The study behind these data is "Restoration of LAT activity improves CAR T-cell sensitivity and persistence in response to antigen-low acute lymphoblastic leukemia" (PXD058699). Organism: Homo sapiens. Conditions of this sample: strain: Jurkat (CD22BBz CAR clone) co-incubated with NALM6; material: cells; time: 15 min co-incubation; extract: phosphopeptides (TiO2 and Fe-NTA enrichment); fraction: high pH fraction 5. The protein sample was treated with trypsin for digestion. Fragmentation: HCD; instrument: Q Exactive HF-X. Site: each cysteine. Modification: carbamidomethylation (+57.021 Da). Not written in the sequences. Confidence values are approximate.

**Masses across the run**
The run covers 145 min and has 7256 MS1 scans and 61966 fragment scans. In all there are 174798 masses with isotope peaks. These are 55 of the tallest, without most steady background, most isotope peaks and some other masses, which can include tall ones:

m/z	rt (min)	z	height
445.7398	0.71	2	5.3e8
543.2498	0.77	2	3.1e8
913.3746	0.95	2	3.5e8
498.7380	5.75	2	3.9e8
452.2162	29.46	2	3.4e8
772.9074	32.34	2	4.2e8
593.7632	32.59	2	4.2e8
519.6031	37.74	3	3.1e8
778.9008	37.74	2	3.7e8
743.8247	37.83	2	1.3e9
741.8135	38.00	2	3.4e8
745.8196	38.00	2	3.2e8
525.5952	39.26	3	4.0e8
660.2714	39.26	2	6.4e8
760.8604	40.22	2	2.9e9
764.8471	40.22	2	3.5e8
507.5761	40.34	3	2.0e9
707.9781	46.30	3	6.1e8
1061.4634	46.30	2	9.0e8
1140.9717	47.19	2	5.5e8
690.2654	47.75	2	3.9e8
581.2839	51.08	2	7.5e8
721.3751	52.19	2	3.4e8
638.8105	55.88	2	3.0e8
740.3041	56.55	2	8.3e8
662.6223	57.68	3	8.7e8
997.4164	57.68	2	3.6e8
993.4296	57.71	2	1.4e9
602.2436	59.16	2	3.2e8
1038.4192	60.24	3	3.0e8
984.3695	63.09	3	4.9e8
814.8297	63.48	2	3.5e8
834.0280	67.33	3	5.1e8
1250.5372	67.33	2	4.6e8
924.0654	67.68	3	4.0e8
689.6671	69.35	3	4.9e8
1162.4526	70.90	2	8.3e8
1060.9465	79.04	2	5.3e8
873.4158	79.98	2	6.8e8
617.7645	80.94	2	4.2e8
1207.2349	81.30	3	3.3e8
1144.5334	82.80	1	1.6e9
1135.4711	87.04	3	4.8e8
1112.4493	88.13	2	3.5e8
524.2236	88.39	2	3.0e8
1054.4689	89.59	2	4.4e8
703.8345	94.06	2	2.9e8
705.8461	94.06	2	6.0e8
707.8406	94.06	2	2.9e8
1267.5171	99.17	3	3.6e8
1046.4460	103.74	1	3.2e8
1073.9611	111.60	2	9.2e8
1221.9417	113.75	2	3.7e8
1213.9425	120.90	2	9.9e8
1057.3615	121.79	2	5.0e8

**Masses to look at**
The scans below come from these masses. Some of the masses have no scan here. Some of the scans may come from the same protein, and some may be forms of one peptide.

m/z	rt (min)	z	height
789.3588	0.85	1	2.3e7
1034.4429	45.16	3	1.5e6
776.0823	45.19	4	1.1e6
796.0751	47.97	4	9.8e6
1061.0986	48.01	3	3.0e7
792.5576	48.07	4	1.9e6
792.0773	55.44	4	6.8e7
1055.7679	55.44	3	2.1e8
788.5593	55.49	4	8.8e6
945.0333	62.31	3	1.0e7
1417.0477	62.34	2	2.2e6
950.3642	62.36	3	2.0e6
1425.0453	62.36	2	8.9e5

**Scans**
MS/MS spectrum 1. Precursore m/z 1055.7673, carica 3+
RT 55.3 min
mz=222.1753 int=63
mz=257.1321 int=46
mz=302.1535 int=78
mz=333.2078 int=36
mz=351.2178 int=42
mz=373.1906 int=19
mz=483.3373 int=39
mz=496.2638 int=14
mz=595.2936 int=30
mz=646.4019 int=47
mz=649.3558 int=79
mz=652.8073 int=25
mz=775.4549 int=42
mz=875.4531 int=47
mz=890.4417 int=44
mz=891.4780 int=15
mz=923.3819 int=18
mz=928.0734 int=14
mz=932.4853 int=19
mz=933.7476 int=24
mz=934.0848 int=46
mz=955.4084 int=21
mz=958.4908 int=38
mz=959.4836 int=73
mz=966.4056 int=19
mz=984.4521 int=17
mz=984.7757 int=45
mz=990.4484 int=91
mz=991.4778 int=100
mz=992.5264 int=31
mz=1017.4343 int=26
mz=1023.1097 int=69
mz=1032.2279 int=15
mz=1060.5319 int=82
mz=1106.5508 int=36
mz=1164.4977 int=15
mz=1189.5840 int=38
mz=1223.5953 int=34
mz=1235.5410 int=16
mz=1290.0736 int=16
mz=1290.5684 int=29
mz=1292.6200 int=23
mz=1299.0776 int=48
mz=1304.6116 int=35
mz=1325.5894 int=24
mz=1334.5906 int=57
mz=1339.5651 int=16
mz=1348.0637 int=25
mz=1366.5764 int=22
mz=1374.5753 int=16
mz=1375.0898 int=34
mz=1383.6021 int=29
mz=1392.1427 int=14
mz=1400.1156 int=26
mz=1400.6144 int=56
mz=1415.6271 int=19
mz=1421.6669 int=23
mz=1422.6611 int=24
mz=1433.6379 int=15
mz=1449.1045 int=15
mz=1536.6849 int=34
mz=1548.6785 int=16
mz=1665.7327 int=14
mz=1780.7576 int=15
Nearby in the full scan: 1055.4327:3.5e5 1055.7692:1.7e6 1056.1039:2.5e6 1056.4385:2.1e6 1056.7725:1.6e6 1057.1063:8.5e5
Peak annotations:
222.1753  y2 +AK[Label:2H(4)]
351.2178  y3 +E
483.3373  y4 +K[Label:2H(4)]
646.4019  y5 +Y
496.2638  y8²⁺ +TDE
1106.5508  y9 +D
302.1535  b3 +GLM
373.1906  b4 +A
649.3558  b7 +GGR[Label:13C(6)]
875.4531  b9 +PE
1060.5319  b11 +GQ
1223.5953  b12 +Y
333.2078  y3-H2O
1189.5840  y10-H3PO4
595.2936  y10-H3PO4²⁺
1304.6116  y11-H3PO4
652.8073  y11-H3PO4²⁺
1548.6785  y13-H3PO4
1348.0637  y23-H3PO4²⁺
1449.1045  y25-H3PO4²⁺
1292.6200  b13-H3PO4
1421.6669  b14-H3PO4
1536.6849  b15-H3PO4
1665.7327  b16-H3PO4
1780.7576  b17-H3PO4
1023.1097  precursor-H3PO4³⁺
1422.6611  b14-H3PO4 M+1
Candidate sequences:
1. GLMAGGR[Label:13C(6)]PEGQYS[Phospho]EDEDT[Phospho]DTDEYK[Label:2H(4)]EAK[Label:2H(4)] [fairly confident]
2. GLMAGGR[Label:13C(6)]PEGQYS[Phospho]EDEDTDT[Phospho]DEYK[Label:2H(4)]EAK[Label:2H(4)] [doubtful]
The site of the modification is ambiguous.

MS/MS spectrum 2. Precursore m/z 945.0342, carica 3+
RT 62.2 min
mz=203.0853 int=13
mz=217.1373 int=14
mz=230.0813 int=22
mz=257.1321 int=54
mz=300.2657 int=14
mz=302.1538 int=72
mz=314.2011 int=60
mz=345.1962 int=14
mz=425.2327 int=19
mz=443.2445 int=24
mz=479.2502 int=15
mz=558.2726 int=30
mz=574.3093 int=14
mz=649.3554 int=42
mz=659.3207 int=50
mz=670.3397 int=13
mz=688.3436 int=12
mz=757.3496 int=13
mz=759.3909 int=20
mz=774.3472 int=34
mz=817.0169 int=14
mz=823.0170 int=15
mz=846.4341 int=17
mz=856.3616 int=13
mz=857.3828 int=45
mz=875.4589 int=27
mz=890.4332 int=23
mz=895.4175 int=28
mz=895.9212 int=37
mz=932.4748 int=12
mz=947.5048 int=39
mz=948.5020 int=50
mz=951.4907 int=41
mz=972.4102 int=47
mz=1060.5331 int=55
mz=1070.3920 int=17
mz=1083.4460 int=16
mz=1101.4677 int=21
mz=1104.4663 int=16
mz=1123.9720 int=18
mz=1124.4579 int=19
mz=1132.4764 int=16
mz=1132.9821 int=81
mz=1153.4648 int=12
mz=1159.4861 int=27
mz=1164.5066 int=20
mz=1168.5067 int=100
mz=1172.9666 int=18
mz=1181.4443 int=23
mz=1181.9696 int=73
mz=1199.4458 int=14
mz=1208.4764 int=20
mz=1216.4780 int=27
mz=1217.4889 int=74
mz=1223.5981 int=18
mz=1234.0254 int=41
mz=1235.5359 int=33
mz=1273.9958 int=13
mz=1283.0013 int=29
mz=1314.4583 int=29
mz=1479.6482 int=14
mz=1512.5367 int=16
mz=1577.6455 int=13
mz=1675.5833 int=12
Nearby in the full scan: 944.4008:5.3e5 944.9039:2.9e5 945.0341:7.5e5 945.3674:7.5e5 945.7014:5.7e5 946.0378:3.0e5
Against scan 1, this peptide measures about 332.20 Da lighter. The peaks in common include scan 1's b3, b7, b9, b11 and b12. Moved by the same mass: that scan's y5 to 314.2011 (y2 here), y9 to 774.3472 (y6 here).
Peak annotations:
314.2011  y2 +YK[Label:2H(4)]
443.2445  y3 +E
558.2726  y4 +D
659.3207  y5 +T
774.3472  y6 +D
1070.3920  y8 +DT[Phospho]
1314.4583  y10 +DE
302.1538  b3 +GLM
649.3554  b7
875.4589  b9 +PE
932.4748  b10 +G
1060.5331  b11 +Q
1223.5981  b12 +Y
425.2327  y3-H2O
857.3828  y7-H3PO4
972.4102  y8-H3PO4
1216.4780  y10-H3PO4
1512.5367  y12-H3PO4
1675.5833  y13-H3PO4
1153.4648  y19-H3PO4²⁺
1181.9696  y20-H3PO4²⁺
1217.4889  y21-H3PO4²⁺
1283.0013  y22-H3PO4²⁺
203.0853  int. MA
Candidate sequences:
1. GLMAGGR[Label:13C(6)]PEGQYS[Phospho]EDEDT[Phospho]DTDEYK[Label:2H(4)] [confident]

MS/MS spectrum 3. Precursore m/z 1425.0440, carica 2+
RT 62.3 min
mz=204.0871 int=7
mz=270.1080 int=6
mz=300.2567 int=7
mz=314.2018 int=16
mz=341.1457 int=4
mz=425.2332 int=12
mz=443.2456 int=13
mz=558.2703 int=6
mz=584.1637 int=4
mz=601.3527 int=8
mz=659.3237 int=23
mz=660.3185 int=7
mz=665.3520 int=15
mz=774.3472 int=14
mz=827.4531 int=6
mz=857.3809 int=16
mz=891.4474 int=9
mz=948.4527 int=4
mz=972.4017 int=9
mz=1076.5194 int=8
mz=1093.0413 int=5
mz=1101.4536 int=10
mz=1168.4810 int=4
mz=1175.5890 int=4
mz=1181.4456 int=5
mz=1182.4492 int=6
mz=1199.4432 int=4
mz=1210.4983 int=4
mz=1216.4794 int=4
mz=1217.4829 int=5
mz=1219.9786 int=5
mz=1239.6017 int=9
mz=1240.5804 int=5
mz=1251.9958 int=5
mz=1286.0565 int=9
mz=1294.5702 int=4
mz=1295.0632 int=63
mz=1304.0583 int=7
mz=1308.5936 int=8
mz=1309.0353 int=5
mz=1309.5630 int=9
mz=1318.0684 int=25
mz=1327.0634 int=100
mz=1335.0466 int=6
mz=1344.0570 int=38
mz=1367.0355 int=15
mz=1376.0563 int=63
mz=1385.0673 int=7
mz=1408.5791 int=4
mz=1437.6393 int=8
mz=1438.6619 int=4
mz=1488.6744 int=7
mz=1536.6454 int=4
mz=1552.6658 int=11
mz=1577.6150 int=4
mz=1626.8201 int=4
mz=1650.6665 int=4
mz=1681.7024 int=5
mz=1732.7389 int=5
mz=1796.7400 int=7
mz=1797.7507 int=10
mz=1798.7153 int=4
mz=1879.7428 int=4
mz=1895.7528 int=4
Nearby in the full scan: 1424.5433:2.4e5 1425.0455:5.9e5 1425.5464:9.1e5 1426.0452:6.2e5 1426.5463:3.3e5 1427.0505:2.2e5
Compared with scan 2, this peptide measures about 15.99 Da heavier. Recurring here: that scan's y2, y3, y4, y5 and y6. Moved by the same mass: scan 2's b7 to 665.3520, b9 to 891.4474, b10 to 948.4527, b11 to 1076.5194, b12 to 1239.6017.
Peak annotations:
314.2018  y2 +YK[Label:2H(4)]
443.2456  y3 +E
558.2703  y4 +D
659.3237  y5 +T
774.3472  y6 +D
1199.4432  y9 +EDT[Phospho]
665.3520  b7
891.4474  b9 +PE
948.4527  b10 +G
1076.5194  b11 +Q
1239.6017  b12 +Y
1650.6665  b15 +S[Phospho]ED
425.2332  y3-H2O
857.3809  y7-H3PO4
972.4017  y8-H3PO4
1101.4536  y9-H3PO4
1216.4794  y10-H3PO4
1217.4829  y21-H3PO4²⁺
601.3527  b7-CH4SO
827.4531  b9-CH4SO
1175.5890  b12-CH4SO
1308.5936  b13-H3PO4
1437.6393  b14-H3PO4
1552.6658  b15-H3PO4
1681.7024  b16-H3PO4
1796.7400  b17-H3PO4
1376.0563  precursor-H3PO4²⁺
1797.7507  b17-H3PO4 M+1
Candidate sequences:
1. GLM[Oxidation]AGGR[Label:13C(6)]PEGQYS[Phospho]EDEDT[Phospho]DTDEYK[Label:2H(4)] [confident]

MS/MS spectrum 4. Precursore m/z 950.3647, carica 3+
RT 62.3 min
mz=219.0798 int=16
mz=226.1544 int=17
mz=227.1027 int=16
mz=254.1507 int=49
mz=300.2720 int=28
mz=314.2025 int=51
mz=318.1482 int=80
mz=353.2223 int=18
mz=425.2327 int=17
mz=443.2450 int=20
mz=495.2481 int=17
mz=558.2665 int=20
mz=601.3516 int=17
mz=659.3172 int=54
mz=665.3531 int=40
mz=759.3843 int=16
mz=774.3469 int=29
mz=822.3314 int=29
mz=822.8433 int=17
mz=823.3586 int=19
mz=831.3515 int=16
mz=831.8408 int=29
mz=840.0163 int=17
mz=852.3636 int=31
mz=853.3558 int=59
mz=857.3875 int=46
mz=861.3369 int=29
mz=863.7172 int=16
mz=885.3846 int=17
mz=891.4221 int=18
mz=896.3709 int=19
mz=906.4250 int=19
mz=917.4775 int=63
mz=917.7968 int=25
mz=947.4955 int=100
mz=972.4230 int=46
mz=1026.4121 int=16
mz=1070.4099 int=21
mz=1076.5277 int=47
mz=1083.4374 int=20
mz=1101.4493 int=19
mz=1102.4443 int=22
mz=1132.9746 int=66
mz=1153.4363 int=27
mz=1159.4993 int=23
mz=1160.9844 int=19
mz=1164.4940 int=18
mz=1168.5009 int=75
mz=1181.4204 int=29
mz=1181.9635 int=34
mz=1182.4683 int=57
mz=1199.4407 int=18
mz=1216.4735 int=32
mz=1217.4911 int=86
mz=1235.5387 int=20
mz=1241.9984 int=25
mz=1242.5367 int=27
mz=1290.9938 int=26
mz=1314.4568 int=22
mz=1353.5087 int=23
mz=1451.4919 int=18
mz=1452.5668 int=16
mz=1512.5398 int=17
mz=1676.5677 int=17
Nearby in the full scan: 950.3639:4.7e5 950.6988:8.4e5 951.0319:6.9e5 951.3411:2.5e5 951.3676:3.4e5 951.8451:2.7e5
The same neutral mass as scan 3, at another charge and at about the same time. Shared peaks include scan 3's b7, b11, y2, y3, y4, y5, y6 and y9.
Peak annotations:
314.2025  y2 +YK[Label:2H(4)]
443.2450  y3 +E
558.2665  y4 +D
659.3172  y5 +T
774.3469  y6 +D
1199.4407  y9 +EDT[Phospho]
1314.4568  y10 +D
318.1482  b3 +GLM[Oxidation]
665.3531  b7
1076.5277  b11
425.2327  y3-H2O
857.3875  y7-H3PO4
972.4230  y8-H3PO4
1101.4493  y9-H3PO4
1181.4204  y9-H2O
1216.4735  y10-H3PO4
1512.5398  y12-H3PO4
1181.9635  y20-H3PO4²⁺
1217.4911  y21-H3PO4²⁺
1290.9938  y22-H3PO4²⁺
254.1507  b3-CH4SO
601.3516  b7-CH4SO
1102.4443  y9-H3PO4 M+1
1182.4683  y20-H3PO4²⁺ M+1
Candidate sequences:
1. GLM[Oxidation]AGGR[Label:13C(6)]PEGQYS[Phospho]EDEDT[Phospho]DTDEYK[Label:2H(4)] [fairly confident]

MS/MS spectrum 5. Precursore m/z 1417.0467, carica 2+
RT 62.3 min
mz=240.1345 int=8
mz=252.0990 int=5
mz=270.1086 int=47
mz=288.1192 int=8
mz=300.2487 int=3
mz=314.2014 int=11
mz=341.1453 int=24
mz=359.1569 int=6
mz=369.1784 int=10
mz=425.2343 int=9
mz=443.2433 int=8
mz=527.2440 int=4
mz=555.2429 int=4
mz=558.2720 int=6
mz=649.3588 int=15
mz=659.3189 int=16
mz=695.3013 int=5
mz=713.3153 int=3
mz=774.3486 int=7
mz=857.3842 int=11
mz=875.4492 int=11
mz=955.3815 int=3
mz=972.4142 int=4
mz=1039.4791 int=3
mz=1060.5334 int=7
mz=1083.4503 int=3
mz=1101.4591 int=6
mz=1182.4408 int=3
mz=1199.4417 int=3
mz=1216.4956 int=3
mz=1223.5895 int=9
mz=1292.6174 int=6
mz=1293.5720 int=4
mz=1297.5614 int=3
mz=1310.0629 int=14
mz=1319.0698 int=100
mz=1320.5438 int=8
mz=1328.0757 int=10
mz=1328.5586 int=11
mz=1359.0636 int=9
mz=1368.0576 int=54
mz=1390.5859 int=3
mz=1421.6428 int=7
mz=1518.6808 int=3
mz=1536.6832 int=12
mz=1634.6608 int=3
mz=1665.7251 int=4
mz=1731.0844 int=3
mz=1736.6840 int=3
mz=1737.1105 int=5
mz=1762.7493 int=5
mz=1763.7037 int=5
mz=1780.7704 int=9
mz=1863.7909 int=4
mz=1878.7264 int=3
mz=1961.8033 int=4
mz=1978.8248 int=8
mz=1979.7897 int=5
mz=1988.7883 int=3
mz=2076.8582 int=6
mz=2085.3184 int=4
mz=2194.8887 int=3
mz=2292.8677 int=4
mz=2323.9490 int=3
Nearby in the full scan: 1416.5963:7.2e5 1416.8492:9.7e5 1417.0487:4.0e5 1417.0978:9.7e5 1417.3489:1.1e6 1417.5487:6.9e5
Same neutral mass as scan 2, at another charge and at about the same time. Recurring here: scan 2's b9, b11, b12, y2, y3, y4, y5 and y6.
Peak annotations:
314.2014  y2 +YK[Label:2H(4)]
443.2433  y3 +E
558.2720  y4 +D
659.3189  y5 +T
774.3486  y6 +D
1199.4417  y9 +EDT[Phospho]
649.3588  b7
875.4492  b9 +PE
1060.5334  b11 +GQ
1223.5895  b12 +Y
1390.5859  b13 +S[Phospho]
1634.6608  b15 +ED
1763.7037  b16 +E
1878.7264  b17 +D
425.2343  y3-H2O
857.3842  y7-H3PO4
972.4142  y8-H3PO4
1101.4591  y9-H3PO4
1216.4956  y10-H3PO4
1292.6174  b13-H3PO4
1421.6428  b14-H3PO4
1536.6832  b15-H3PO4
1665.7251  b16-H3PO4
1780.7704  b17-H3PO4
2292.8677  b21-H3PO4
1368.0576  precursor-H3PO4²⁺
Candidate sequences:
1. GLMAGGR[Label:13C(6)]PEGQYS[Phospho]EDEDT[Phospho]DTDEYK[Label:2H(4)] [confident]

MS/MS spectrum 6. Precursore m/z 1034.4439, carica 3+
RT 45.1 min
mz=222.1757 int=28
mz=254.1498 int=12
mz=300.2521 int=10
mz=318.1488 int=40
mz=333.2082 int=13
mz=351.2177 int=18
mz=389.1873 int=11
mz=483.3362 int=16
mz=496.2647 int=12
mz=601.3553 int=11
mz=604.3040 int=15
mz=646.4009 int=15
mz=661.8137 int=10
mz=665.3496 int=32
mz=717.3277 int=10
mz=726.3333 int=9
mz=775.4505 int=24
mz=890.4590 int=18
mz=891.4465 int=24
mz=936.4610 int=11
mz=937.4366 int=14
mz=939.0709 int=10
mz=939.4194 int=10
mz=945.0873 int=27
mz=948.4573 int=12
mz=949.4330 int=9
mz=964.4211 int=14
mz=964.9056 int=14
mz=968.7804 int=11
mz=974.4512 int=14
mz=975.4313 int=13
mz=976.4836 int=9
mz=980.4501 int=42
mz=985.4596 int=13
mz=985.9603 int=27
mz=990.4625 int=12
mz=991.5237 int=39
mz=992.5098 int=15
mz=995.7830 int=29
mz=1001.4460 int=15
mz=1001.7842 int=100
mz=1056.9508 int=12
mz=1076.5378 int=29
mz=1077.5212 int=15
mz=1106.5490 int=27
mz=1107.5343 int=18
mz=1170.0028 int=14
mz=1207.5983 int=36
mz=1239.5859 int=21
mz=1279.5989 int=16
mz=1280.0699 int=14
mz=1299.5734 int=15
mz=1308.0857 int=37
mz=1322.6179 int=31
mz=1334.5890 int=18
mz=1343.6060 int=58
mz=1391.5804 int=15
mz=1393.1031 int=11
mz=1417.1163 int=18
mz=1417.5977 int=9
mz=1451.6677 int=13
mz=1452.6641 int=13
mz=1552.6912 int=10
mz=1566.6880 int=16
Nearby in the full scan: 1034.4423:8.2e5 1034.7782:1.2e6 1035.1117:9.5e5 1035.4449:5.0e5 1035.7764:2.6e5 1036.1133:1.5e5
Against scan 1, the neutral mass is about 63.97 Da lighter. Recurring here: that scan's y2, y3, y4, y5, y8²⁺ and y9.
Peak annotations:
222.1757  y2 +AK[Label:2H(4)]
351.2177  y3 +E
483.3362  y4 +K[Label:2H(4)]
646.4009  y5 +Y
775.4505  y6 +E
890.4590  y7 +D
991.5237  y8 +T
496.2647  y8²⁺
1106.5490  y9 +D
1207.5983  y10 +T
604.3040  y10²⁺
1322.6179  y11 +D
661.8137  y11²⁺
1451.6677  y12 +E
726.3333  y12²⁺
1566.6880  y13 +D
318.1488  b3 +GLM[Oxidation]
389.1873  b4 +A
665.3496  b7 +GGR[Label:13C(6)]
891.4465  b9 +PE
948.4573  b10 +G
1076.5378  b11 +Q
1239.5859  b12 +Y
333.2082  y3-H2O
717.3277  y12-H2O²⁺
964.4211  y16-H3PO4²⁺
1056.9508  y18-H3PO4²⁺
1170.0028  y20-H3PO4²⁺
1308.0857  y23-H3PO4²⁺
1343.6060  y24-H3PO4²⁺
1417.1163  y25-H3PO4²⁺
254.1498  b3-CH4SO
601.3553  b7-CH4SO
1552.6912  b15-H3PO4
1391.5804  b25-H3PO4²⁺
1001.7842  precursor-H3PO4³⁺
1452.6641  y12 M+1
Candidate sequences:
1. GLM[Oxidation]AGGR[Label:13C(6)]PEGQYS[Phospho]EDEDTDTDEYK[Label:2H(4)]EAK[Label:2H(4)] [confident]

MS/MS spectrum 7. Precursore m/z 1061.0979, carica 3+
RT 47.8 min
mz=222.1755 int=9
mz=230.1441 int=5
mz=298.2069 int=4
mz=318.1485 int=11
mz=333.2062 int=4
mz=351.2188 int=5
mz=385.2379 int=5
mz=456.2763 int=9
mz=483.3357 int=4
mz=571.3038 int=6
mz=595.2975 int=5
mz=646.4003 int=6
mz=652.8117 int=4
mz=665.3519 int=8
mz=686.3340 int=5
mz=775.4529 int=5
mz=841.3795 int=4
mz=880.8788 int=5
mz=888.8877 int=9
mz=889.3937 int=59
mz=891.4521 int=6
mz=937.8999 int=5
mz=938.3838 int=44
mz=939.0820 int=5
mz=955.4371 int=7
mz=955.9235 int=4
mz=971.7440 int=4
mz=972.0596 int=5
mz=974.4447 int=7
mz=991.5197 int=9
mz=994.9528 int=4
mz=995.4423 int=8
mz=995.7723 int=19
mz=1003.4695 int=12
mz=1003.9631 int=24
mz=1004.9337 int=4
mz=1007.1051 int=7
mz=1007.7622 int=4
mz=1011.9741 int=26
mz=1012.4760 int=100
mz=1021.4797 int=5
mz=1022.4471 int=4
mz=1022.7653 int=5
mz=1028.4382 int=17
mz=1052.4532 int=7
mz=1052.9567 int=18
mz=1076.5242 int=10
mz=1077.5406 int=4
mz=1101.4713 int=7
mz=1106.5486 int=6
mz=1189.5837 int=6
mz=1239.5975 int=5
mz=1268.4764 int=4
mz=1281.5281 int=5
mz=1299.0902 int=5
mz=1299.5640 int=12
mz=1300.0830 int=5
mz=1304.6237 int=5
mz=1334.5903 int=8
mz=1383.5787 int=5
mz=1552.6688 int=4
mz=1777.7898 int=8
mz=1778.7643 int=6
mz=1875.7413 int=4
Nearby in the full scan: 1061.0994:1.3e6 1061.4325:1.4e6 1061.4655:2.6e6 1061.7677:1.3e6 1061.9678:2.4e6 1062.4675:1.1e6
Against scan 6, this peptide measures about 79.96 Da heavier. Recurring here: scan 6's b12, y2, y3, y4, y5, y6, y8 and y9.
Peak annotations:
222.1755  y2 +AK[Label:2H(4)]
351.2188  y3 +E
483.3357  y4 +K[Label:2H(4)]
646.4003  y5 +Y
775.4529  y6 +E
991.5197  y8 +TD
1106.5486  y9 +D
318.1485  b3 +GLM[Oxidation]
665.3519  b7
891.4521  b9 +PE
1076.5242  b11 +GQ
1239.5975  b12 +Y
333.2062  y3-H2O
1189.5837  y10-H3PO4
595.2975  y10-H3PO4²⁺
1304.6237  y11-H3PO4
652.8117  y11-H3PO4²⁺
1383.5787  y24-H3PO4²⁺
1552.6688  b15-H3PO4
841.3795  b16-H3PO4²⁺
1028.4382  precursor-H3PO4³⁺
Candidate sequences:
1. GLM[Oxidation]AGGR[Label:13C(6)]PEGQYS[Phospho]EDEDT[Phospho]DTDEYK[Label:2H(4)]EAK[Label:2H(4)] [confident]

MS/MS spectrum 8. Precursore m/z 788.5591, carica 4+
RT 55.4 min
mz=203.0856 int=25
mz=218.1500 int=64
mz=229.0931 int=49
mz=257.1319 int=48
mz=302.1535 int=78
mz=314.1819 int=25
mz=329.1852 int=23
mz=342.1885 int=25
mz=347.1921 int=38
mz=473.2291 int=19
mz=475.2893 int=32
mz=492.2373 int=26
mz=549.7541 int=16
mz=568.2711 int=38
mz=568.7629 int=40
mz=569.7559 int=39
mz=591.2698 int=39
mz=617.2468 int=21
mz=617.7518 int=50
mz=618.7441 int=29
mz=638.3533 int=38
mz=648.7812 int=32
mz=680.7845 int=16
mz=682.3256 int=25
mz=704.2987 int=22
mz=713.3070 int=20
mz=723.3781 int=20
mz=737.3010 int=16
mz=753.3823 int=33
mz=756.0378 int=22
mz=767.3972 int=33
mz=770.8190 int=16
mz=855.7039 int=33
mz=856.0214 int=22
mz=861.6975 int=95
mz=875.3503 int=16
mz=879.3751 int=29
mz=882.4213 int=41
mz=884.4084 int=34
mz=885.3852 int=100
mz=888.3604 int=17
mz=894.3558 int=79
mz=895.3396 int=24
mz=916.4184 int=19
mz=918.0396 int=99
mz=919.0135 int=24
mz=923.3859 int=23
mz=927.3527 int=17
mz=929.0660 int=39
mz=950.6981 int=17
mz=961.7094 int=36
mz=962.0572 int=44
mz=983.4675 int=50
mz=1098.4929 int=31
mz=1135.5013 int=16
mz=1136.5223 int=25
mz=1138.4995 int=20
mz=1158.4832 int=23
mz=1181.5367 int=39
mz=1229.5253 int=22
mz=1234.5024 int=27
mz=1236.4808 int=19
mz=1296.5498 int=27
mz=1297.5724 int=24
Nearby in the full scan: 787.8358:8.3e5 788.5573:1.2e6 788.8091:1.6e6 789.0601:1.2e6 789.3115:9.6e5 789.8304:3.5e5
Peak annotations:
218.1500  y2 +AK
347.1921  y3 +E
475.2893  y4 +K
638.3533  y5 +Y
767.3972  y6 +E
882.4213  y7 +D
983.4675  y8 +T
492.2373  y8²⁺
1098.4929  y9 +D
549.7541  y9²⁺
950.6981  y24³⁺
302.1535  b3 +GLM
329.1852  y3-H2O
1181.5367  y10-H3PO4
591.2698  y10-H3PO4²⁺
1296.5498  y11-H3PO4
648.7812  y11-H3PO4²⁺
713.3070  y12-H3PO4²⁺
770.8190  y13-H3PO4²⁺
342.1885  int. AGGR
Candidate sequences:
1. GLMAGGRPEGQYS[Phospho]EDEDT[Phospho]DTDEYKEAK [leaning]
2. GLMAGGRPEGQY[Phospho]SEDEDT[Phospho]DTDEYKEAK [doubtful]
The site of the modification is ambiguous.

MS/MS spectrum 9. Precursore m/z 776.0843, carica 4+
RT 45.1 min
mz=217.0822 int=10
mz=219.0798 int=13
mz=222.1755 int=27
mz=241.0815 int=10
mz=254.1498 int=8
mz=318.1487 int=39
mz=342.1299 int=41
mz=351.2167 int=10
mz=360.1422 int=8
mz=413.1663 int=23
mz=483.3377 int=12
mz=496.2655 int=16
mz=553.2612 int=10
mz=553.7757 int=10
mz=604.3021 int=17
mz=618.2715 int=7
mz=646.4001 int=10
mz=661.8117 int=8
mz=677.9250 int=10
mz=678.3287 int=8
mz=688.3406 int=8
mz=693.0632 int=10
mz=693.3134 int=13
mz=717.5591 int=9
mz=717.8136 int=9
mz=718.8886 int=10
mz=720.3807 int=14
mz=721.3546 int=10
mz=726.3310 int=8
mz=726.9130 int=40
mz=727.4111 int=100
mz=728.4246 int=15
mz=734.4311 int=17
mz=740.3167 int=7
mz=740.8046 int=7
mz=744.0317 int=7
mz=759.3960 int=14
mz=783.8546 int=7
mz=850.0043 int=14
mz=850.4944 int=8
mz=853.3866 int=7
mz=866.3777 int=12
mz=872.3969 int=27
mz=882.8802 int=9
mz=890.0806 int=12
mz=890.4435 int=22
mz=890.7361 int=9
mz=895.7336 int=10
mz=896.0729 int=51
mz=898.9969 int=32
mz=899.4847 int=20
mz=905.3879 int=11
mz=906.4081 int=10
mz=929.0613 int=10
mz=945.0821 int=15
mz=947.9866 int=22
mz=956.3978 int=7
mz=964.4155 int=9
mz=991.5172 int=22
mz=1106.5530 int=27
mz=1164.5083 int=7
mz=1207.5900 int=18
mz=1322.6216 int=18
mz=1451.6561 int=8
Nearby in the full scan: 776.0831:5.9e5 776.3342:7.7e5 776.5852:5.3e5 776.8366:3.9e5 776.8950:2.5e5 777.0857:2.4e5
The same neutral mass as scan 6, in a different charge state and at about the same time. Shared peaks include scan 6's y8²⁺, y9, y10, y10²⁺, y11, y11²⁺, y12 and y12²⁺.
Peak annotations:
222.1755  y2 +AK[Label:2H(4)]
351.2167  y3 +E
483.3377  y4 +K[Label:2H(4)]
646.4001  y5 +Y
991.5172  y8 +TDE
496.2655  y8²⁺
1106.5530  y9 +D
553.7757  y9²⁺
1207.5900  y10 +T
604.3021  y10²⁺
1322.6216  y11 +D
661.8117  y11²⁺
1451.6561  y12 +E
726.3310  y12²⁺
783.8546  y13²⁺ +D
318.1487  b3 +GLM[Oxidation]
717.8136  y12-NH3²⁺
882.8802  y15-H3PO4²⁺
964.4155  y16-H3PO4²⁺
254.1498  b3-CH4SO
Candidate sequences:
1. GLM[Oxidation]AGGR[Label:13C(6)]PEGQYS[Phospho]EDEDTDTDEYK[Label:2H(4)]EAK[Label:2H(4)] [confident]

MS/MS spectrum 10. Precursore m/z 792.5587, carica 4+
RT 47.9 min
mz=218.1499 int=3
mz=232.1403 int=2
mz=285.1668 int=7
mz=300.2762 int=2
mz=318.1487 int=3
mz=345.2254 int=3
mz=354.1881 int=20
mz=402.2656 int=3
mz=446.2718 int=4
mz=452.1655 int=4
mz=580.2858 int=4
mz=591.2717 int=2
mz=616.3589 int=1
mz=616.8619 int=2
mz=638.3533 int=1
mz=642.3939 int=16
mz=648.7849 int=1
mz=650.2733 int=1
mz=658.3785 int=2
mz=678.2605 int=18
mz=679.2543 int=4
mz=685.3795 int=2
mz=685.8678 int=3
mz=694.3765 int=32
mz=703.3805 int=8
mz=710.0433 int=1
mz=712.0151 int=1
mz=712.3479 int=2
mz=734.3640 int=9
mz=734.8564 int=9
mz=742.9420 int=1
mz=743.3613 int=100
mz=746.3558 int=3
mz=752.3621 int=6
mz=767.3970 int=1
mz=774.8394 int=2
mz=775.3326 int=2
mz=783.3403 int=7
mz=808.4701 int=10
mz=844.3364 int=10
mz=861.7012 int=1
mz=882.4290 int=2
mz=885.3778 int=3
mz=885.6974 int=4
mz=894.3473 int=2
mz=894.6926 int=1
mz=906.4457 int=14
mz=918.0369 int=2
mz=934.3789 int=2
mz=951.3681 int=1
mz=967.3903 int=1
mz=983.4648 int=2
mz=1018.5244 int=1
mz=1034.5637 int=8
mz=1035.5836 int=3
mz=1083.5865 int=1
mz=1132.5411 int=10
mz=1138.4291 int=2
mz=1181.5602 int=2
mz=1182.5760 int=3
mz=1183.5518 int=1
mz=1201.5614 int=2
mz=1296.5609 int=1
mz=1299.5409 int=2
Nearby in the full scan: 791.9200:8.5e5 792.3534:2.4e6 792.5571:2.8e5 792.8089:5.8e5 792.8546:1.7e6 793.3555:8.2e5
Peak annotations:
218.1499  y2 +AK
638.3533  y5 +YKE
767.3970  y6 +E
882.4290  y7 +D
983.4648  y8 +T
318.1487  b3 +GLM[Oxidation]
591.2717  y10-H3PO4²⁺
1296.5609  y11-H3PO4
648.7849  y11-H3PO4²⁺
Candidate sequences:
1. GLM[Oxidation]AGGRPEGQYS[Phospho]EDEDT[Phospho]DTDEYKEAK [leaning]
2. GLM[Oxidation]AGGRPEGQY[Phospho]SEDEDT[Phospho]DTDEYKEAK [doubtful]
The site of the modification is ambiguous.

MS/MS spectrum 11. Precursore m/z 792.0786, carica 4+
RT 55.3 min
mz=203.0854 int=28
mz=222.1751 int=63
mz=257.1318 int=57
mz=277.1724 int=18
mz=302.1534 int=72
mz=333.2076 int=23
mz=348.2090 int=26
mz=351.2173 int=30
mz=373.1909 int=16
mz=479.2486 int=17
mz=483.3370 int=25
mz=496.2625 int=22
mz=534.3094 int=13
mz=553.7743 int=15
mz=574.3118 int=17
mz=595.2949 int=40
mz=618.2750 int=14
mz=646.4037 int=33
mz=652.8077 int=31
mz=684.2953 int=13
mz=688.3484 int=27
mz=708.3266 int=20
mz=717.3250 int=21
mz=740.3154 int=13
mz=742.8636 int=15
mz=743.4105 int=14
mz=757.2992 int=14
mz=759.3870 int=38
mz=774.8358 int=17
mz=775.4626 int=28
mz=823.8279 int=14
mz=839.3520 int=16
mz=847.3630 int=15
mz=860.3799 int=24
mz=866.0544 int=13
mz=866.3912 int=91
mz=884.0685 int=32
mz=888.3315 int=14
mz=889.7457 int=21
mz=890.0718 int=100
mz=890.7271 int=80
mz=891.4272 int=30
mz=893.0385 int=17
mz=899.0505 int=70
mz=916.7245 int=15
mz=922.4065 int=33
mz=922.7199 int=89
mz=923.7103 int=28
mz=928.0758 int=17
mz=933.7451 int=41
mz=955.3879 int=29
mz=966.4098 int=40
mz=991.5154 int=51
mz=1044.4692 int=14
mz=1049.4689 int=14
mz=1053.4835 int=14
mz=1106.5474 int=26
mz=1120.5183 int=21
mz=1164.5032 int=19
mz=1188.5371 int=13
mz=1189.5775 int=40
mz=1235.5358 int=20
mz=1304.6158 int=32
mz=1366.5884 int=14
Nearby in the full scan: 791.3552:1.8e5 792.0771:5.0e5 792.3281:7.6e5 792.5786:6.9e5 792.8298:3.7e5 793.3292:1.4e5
Same neutral mass as scan 1, in a different charge state and at about the same time. Recurring here: scan 1's b3, b4, y2, y3, y4, y5, y8²⁺ and y9.
Peak annotations:
222.1751  y2 +AK[Label:2H(4)]
351.2173  y3 +E
483.3370  y4 +K[Label:2H(4)]
646.4037  y5 +Y
991.5154  y8 +TDE
496.2625  y8²⁺
1106.5474  y9 +D
553.7743  y9²⁺
823.8279  y13²⁺
955.3879  y24³⁺
302.1534  b3 +GLM
373.1909  b4 +A
333.2076  y3-H2O
1189.5775  y10-H3PO4
595.2949  y10-H3PO4²⁺
1304.6158  y11-H3PO4
652.8077  y11-H3PO4²⁺
717.3250  y12-H3PO4²⁺
774.8358  y13-H3PO4²⁺
277.1724  int. GGR[Label:13C(6)]
348.2090  int. AGGR[Label:13C(6)]
Candidate sequences:
1. GLMAGGR[Label:13C(6)]PEGQYS[Phospho]EDEDT[Phospho]DTDEYK[Label:2H(4)]EAK[Label:2H(4)] [leaning]
2. GLMAGGR[Label:13C(6)]PEGQY[Phospho]SEDEDT[Phospho]DTDEYK[Label:2H(4)]EAK[Label:2H(4)] [doubtful]
The site of the modification is ambiguous.

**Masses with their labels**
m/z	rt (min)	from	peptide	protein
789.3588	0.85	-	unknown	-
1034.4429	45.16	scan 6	GLM[Oxidation]AGGR[Label:13C(6)]PEGQYS[Phospho]EDEDTDTDEYK[Label:2H(4)]EAK[Label:2H(4)]	RIC8A
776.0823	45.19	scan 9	GLM[Oxidation]AGGR[Label:13C(6)]PEGQYS[Phospho]EDEDTDTDEYK[Label:2H(4)]EAK[Label:2H(4)]	RIC8A
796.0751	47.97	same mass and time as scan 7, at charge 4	GLM[Oxidation]AGGR[Label:13C(6)]PEGQYS[Phospho]EDEDT[Phospho]DTDEYK[Label:2H(4)]EAK[Label:2H(4)]	RIC8A
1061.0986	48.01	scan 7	GLM[Oxidation]AGGR[Label:13C(6)]PEGQYS[Phospho]EDEDT[Phospho]DTDEYK[Label:2H(4)]EAK[Label:2H(4)]	RIC8A
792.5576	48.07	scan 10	GLM[Oxidation]AGGRPEGQYS[Phospho]EDEDT[Phospho]DTDEYKEAK (site uncertain)	RIC8A
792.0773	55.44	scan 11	GLMAGGR[Label:13C(6)]PEGQYS[Phospho]EDEDT[Phospho]DTDEYK[Label:2H(4)]EAK[Label:2H(4)] (site uncertain)	RIC8A
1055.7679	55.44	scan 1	GLMAGGR[Label:13C(6)]PEGQYS[Phospho]EDEDT[Phospho]DTDEYK[Label:2H(4)]EAK[Label:2H(4)] (site uncertain)	RIC8A
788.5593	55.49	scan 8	GLMAGGRPEGQYS[Phospho]EDEDT[Phospho]DTDEYKEAK (site uncertain)	RIC8A
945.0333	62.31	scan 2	GLMAGGR[Label:13C(6)]PEGQYS[Phospho]EDEDT[Phospho]DTDEYK[Label:2H(4)]	RIC8A
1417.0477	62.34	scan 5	GLMAGGR[Label:13C(6)]PEGQYS[Phospho]EDEDT[Phospho]DTDEYK[Label:2H(4)]	RIC8A
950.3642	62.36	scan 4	GLM[Oxidation]AGGR[Label:13C(6)]PEGQYS[Phospho]EDEDT[Phospho]DTDEYK[Label:2H(4)]	RIC8A
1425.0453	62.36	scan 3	GLM[Oxidation]AGGR[Label:13C(6)]PEGQYS[Phospho]EDEDT[Phospho]DTDEYK[Label:2H(4)]	RIC8A

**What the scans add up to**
- Scans 1, 2, 3, 4, 5, 6, 7, 8, 9, 10 and 11: 2 peptides of Chaperone Ric-8A (RIC8A, Q9NPQ8). These scans cover residues 424-450 of its 531 residues.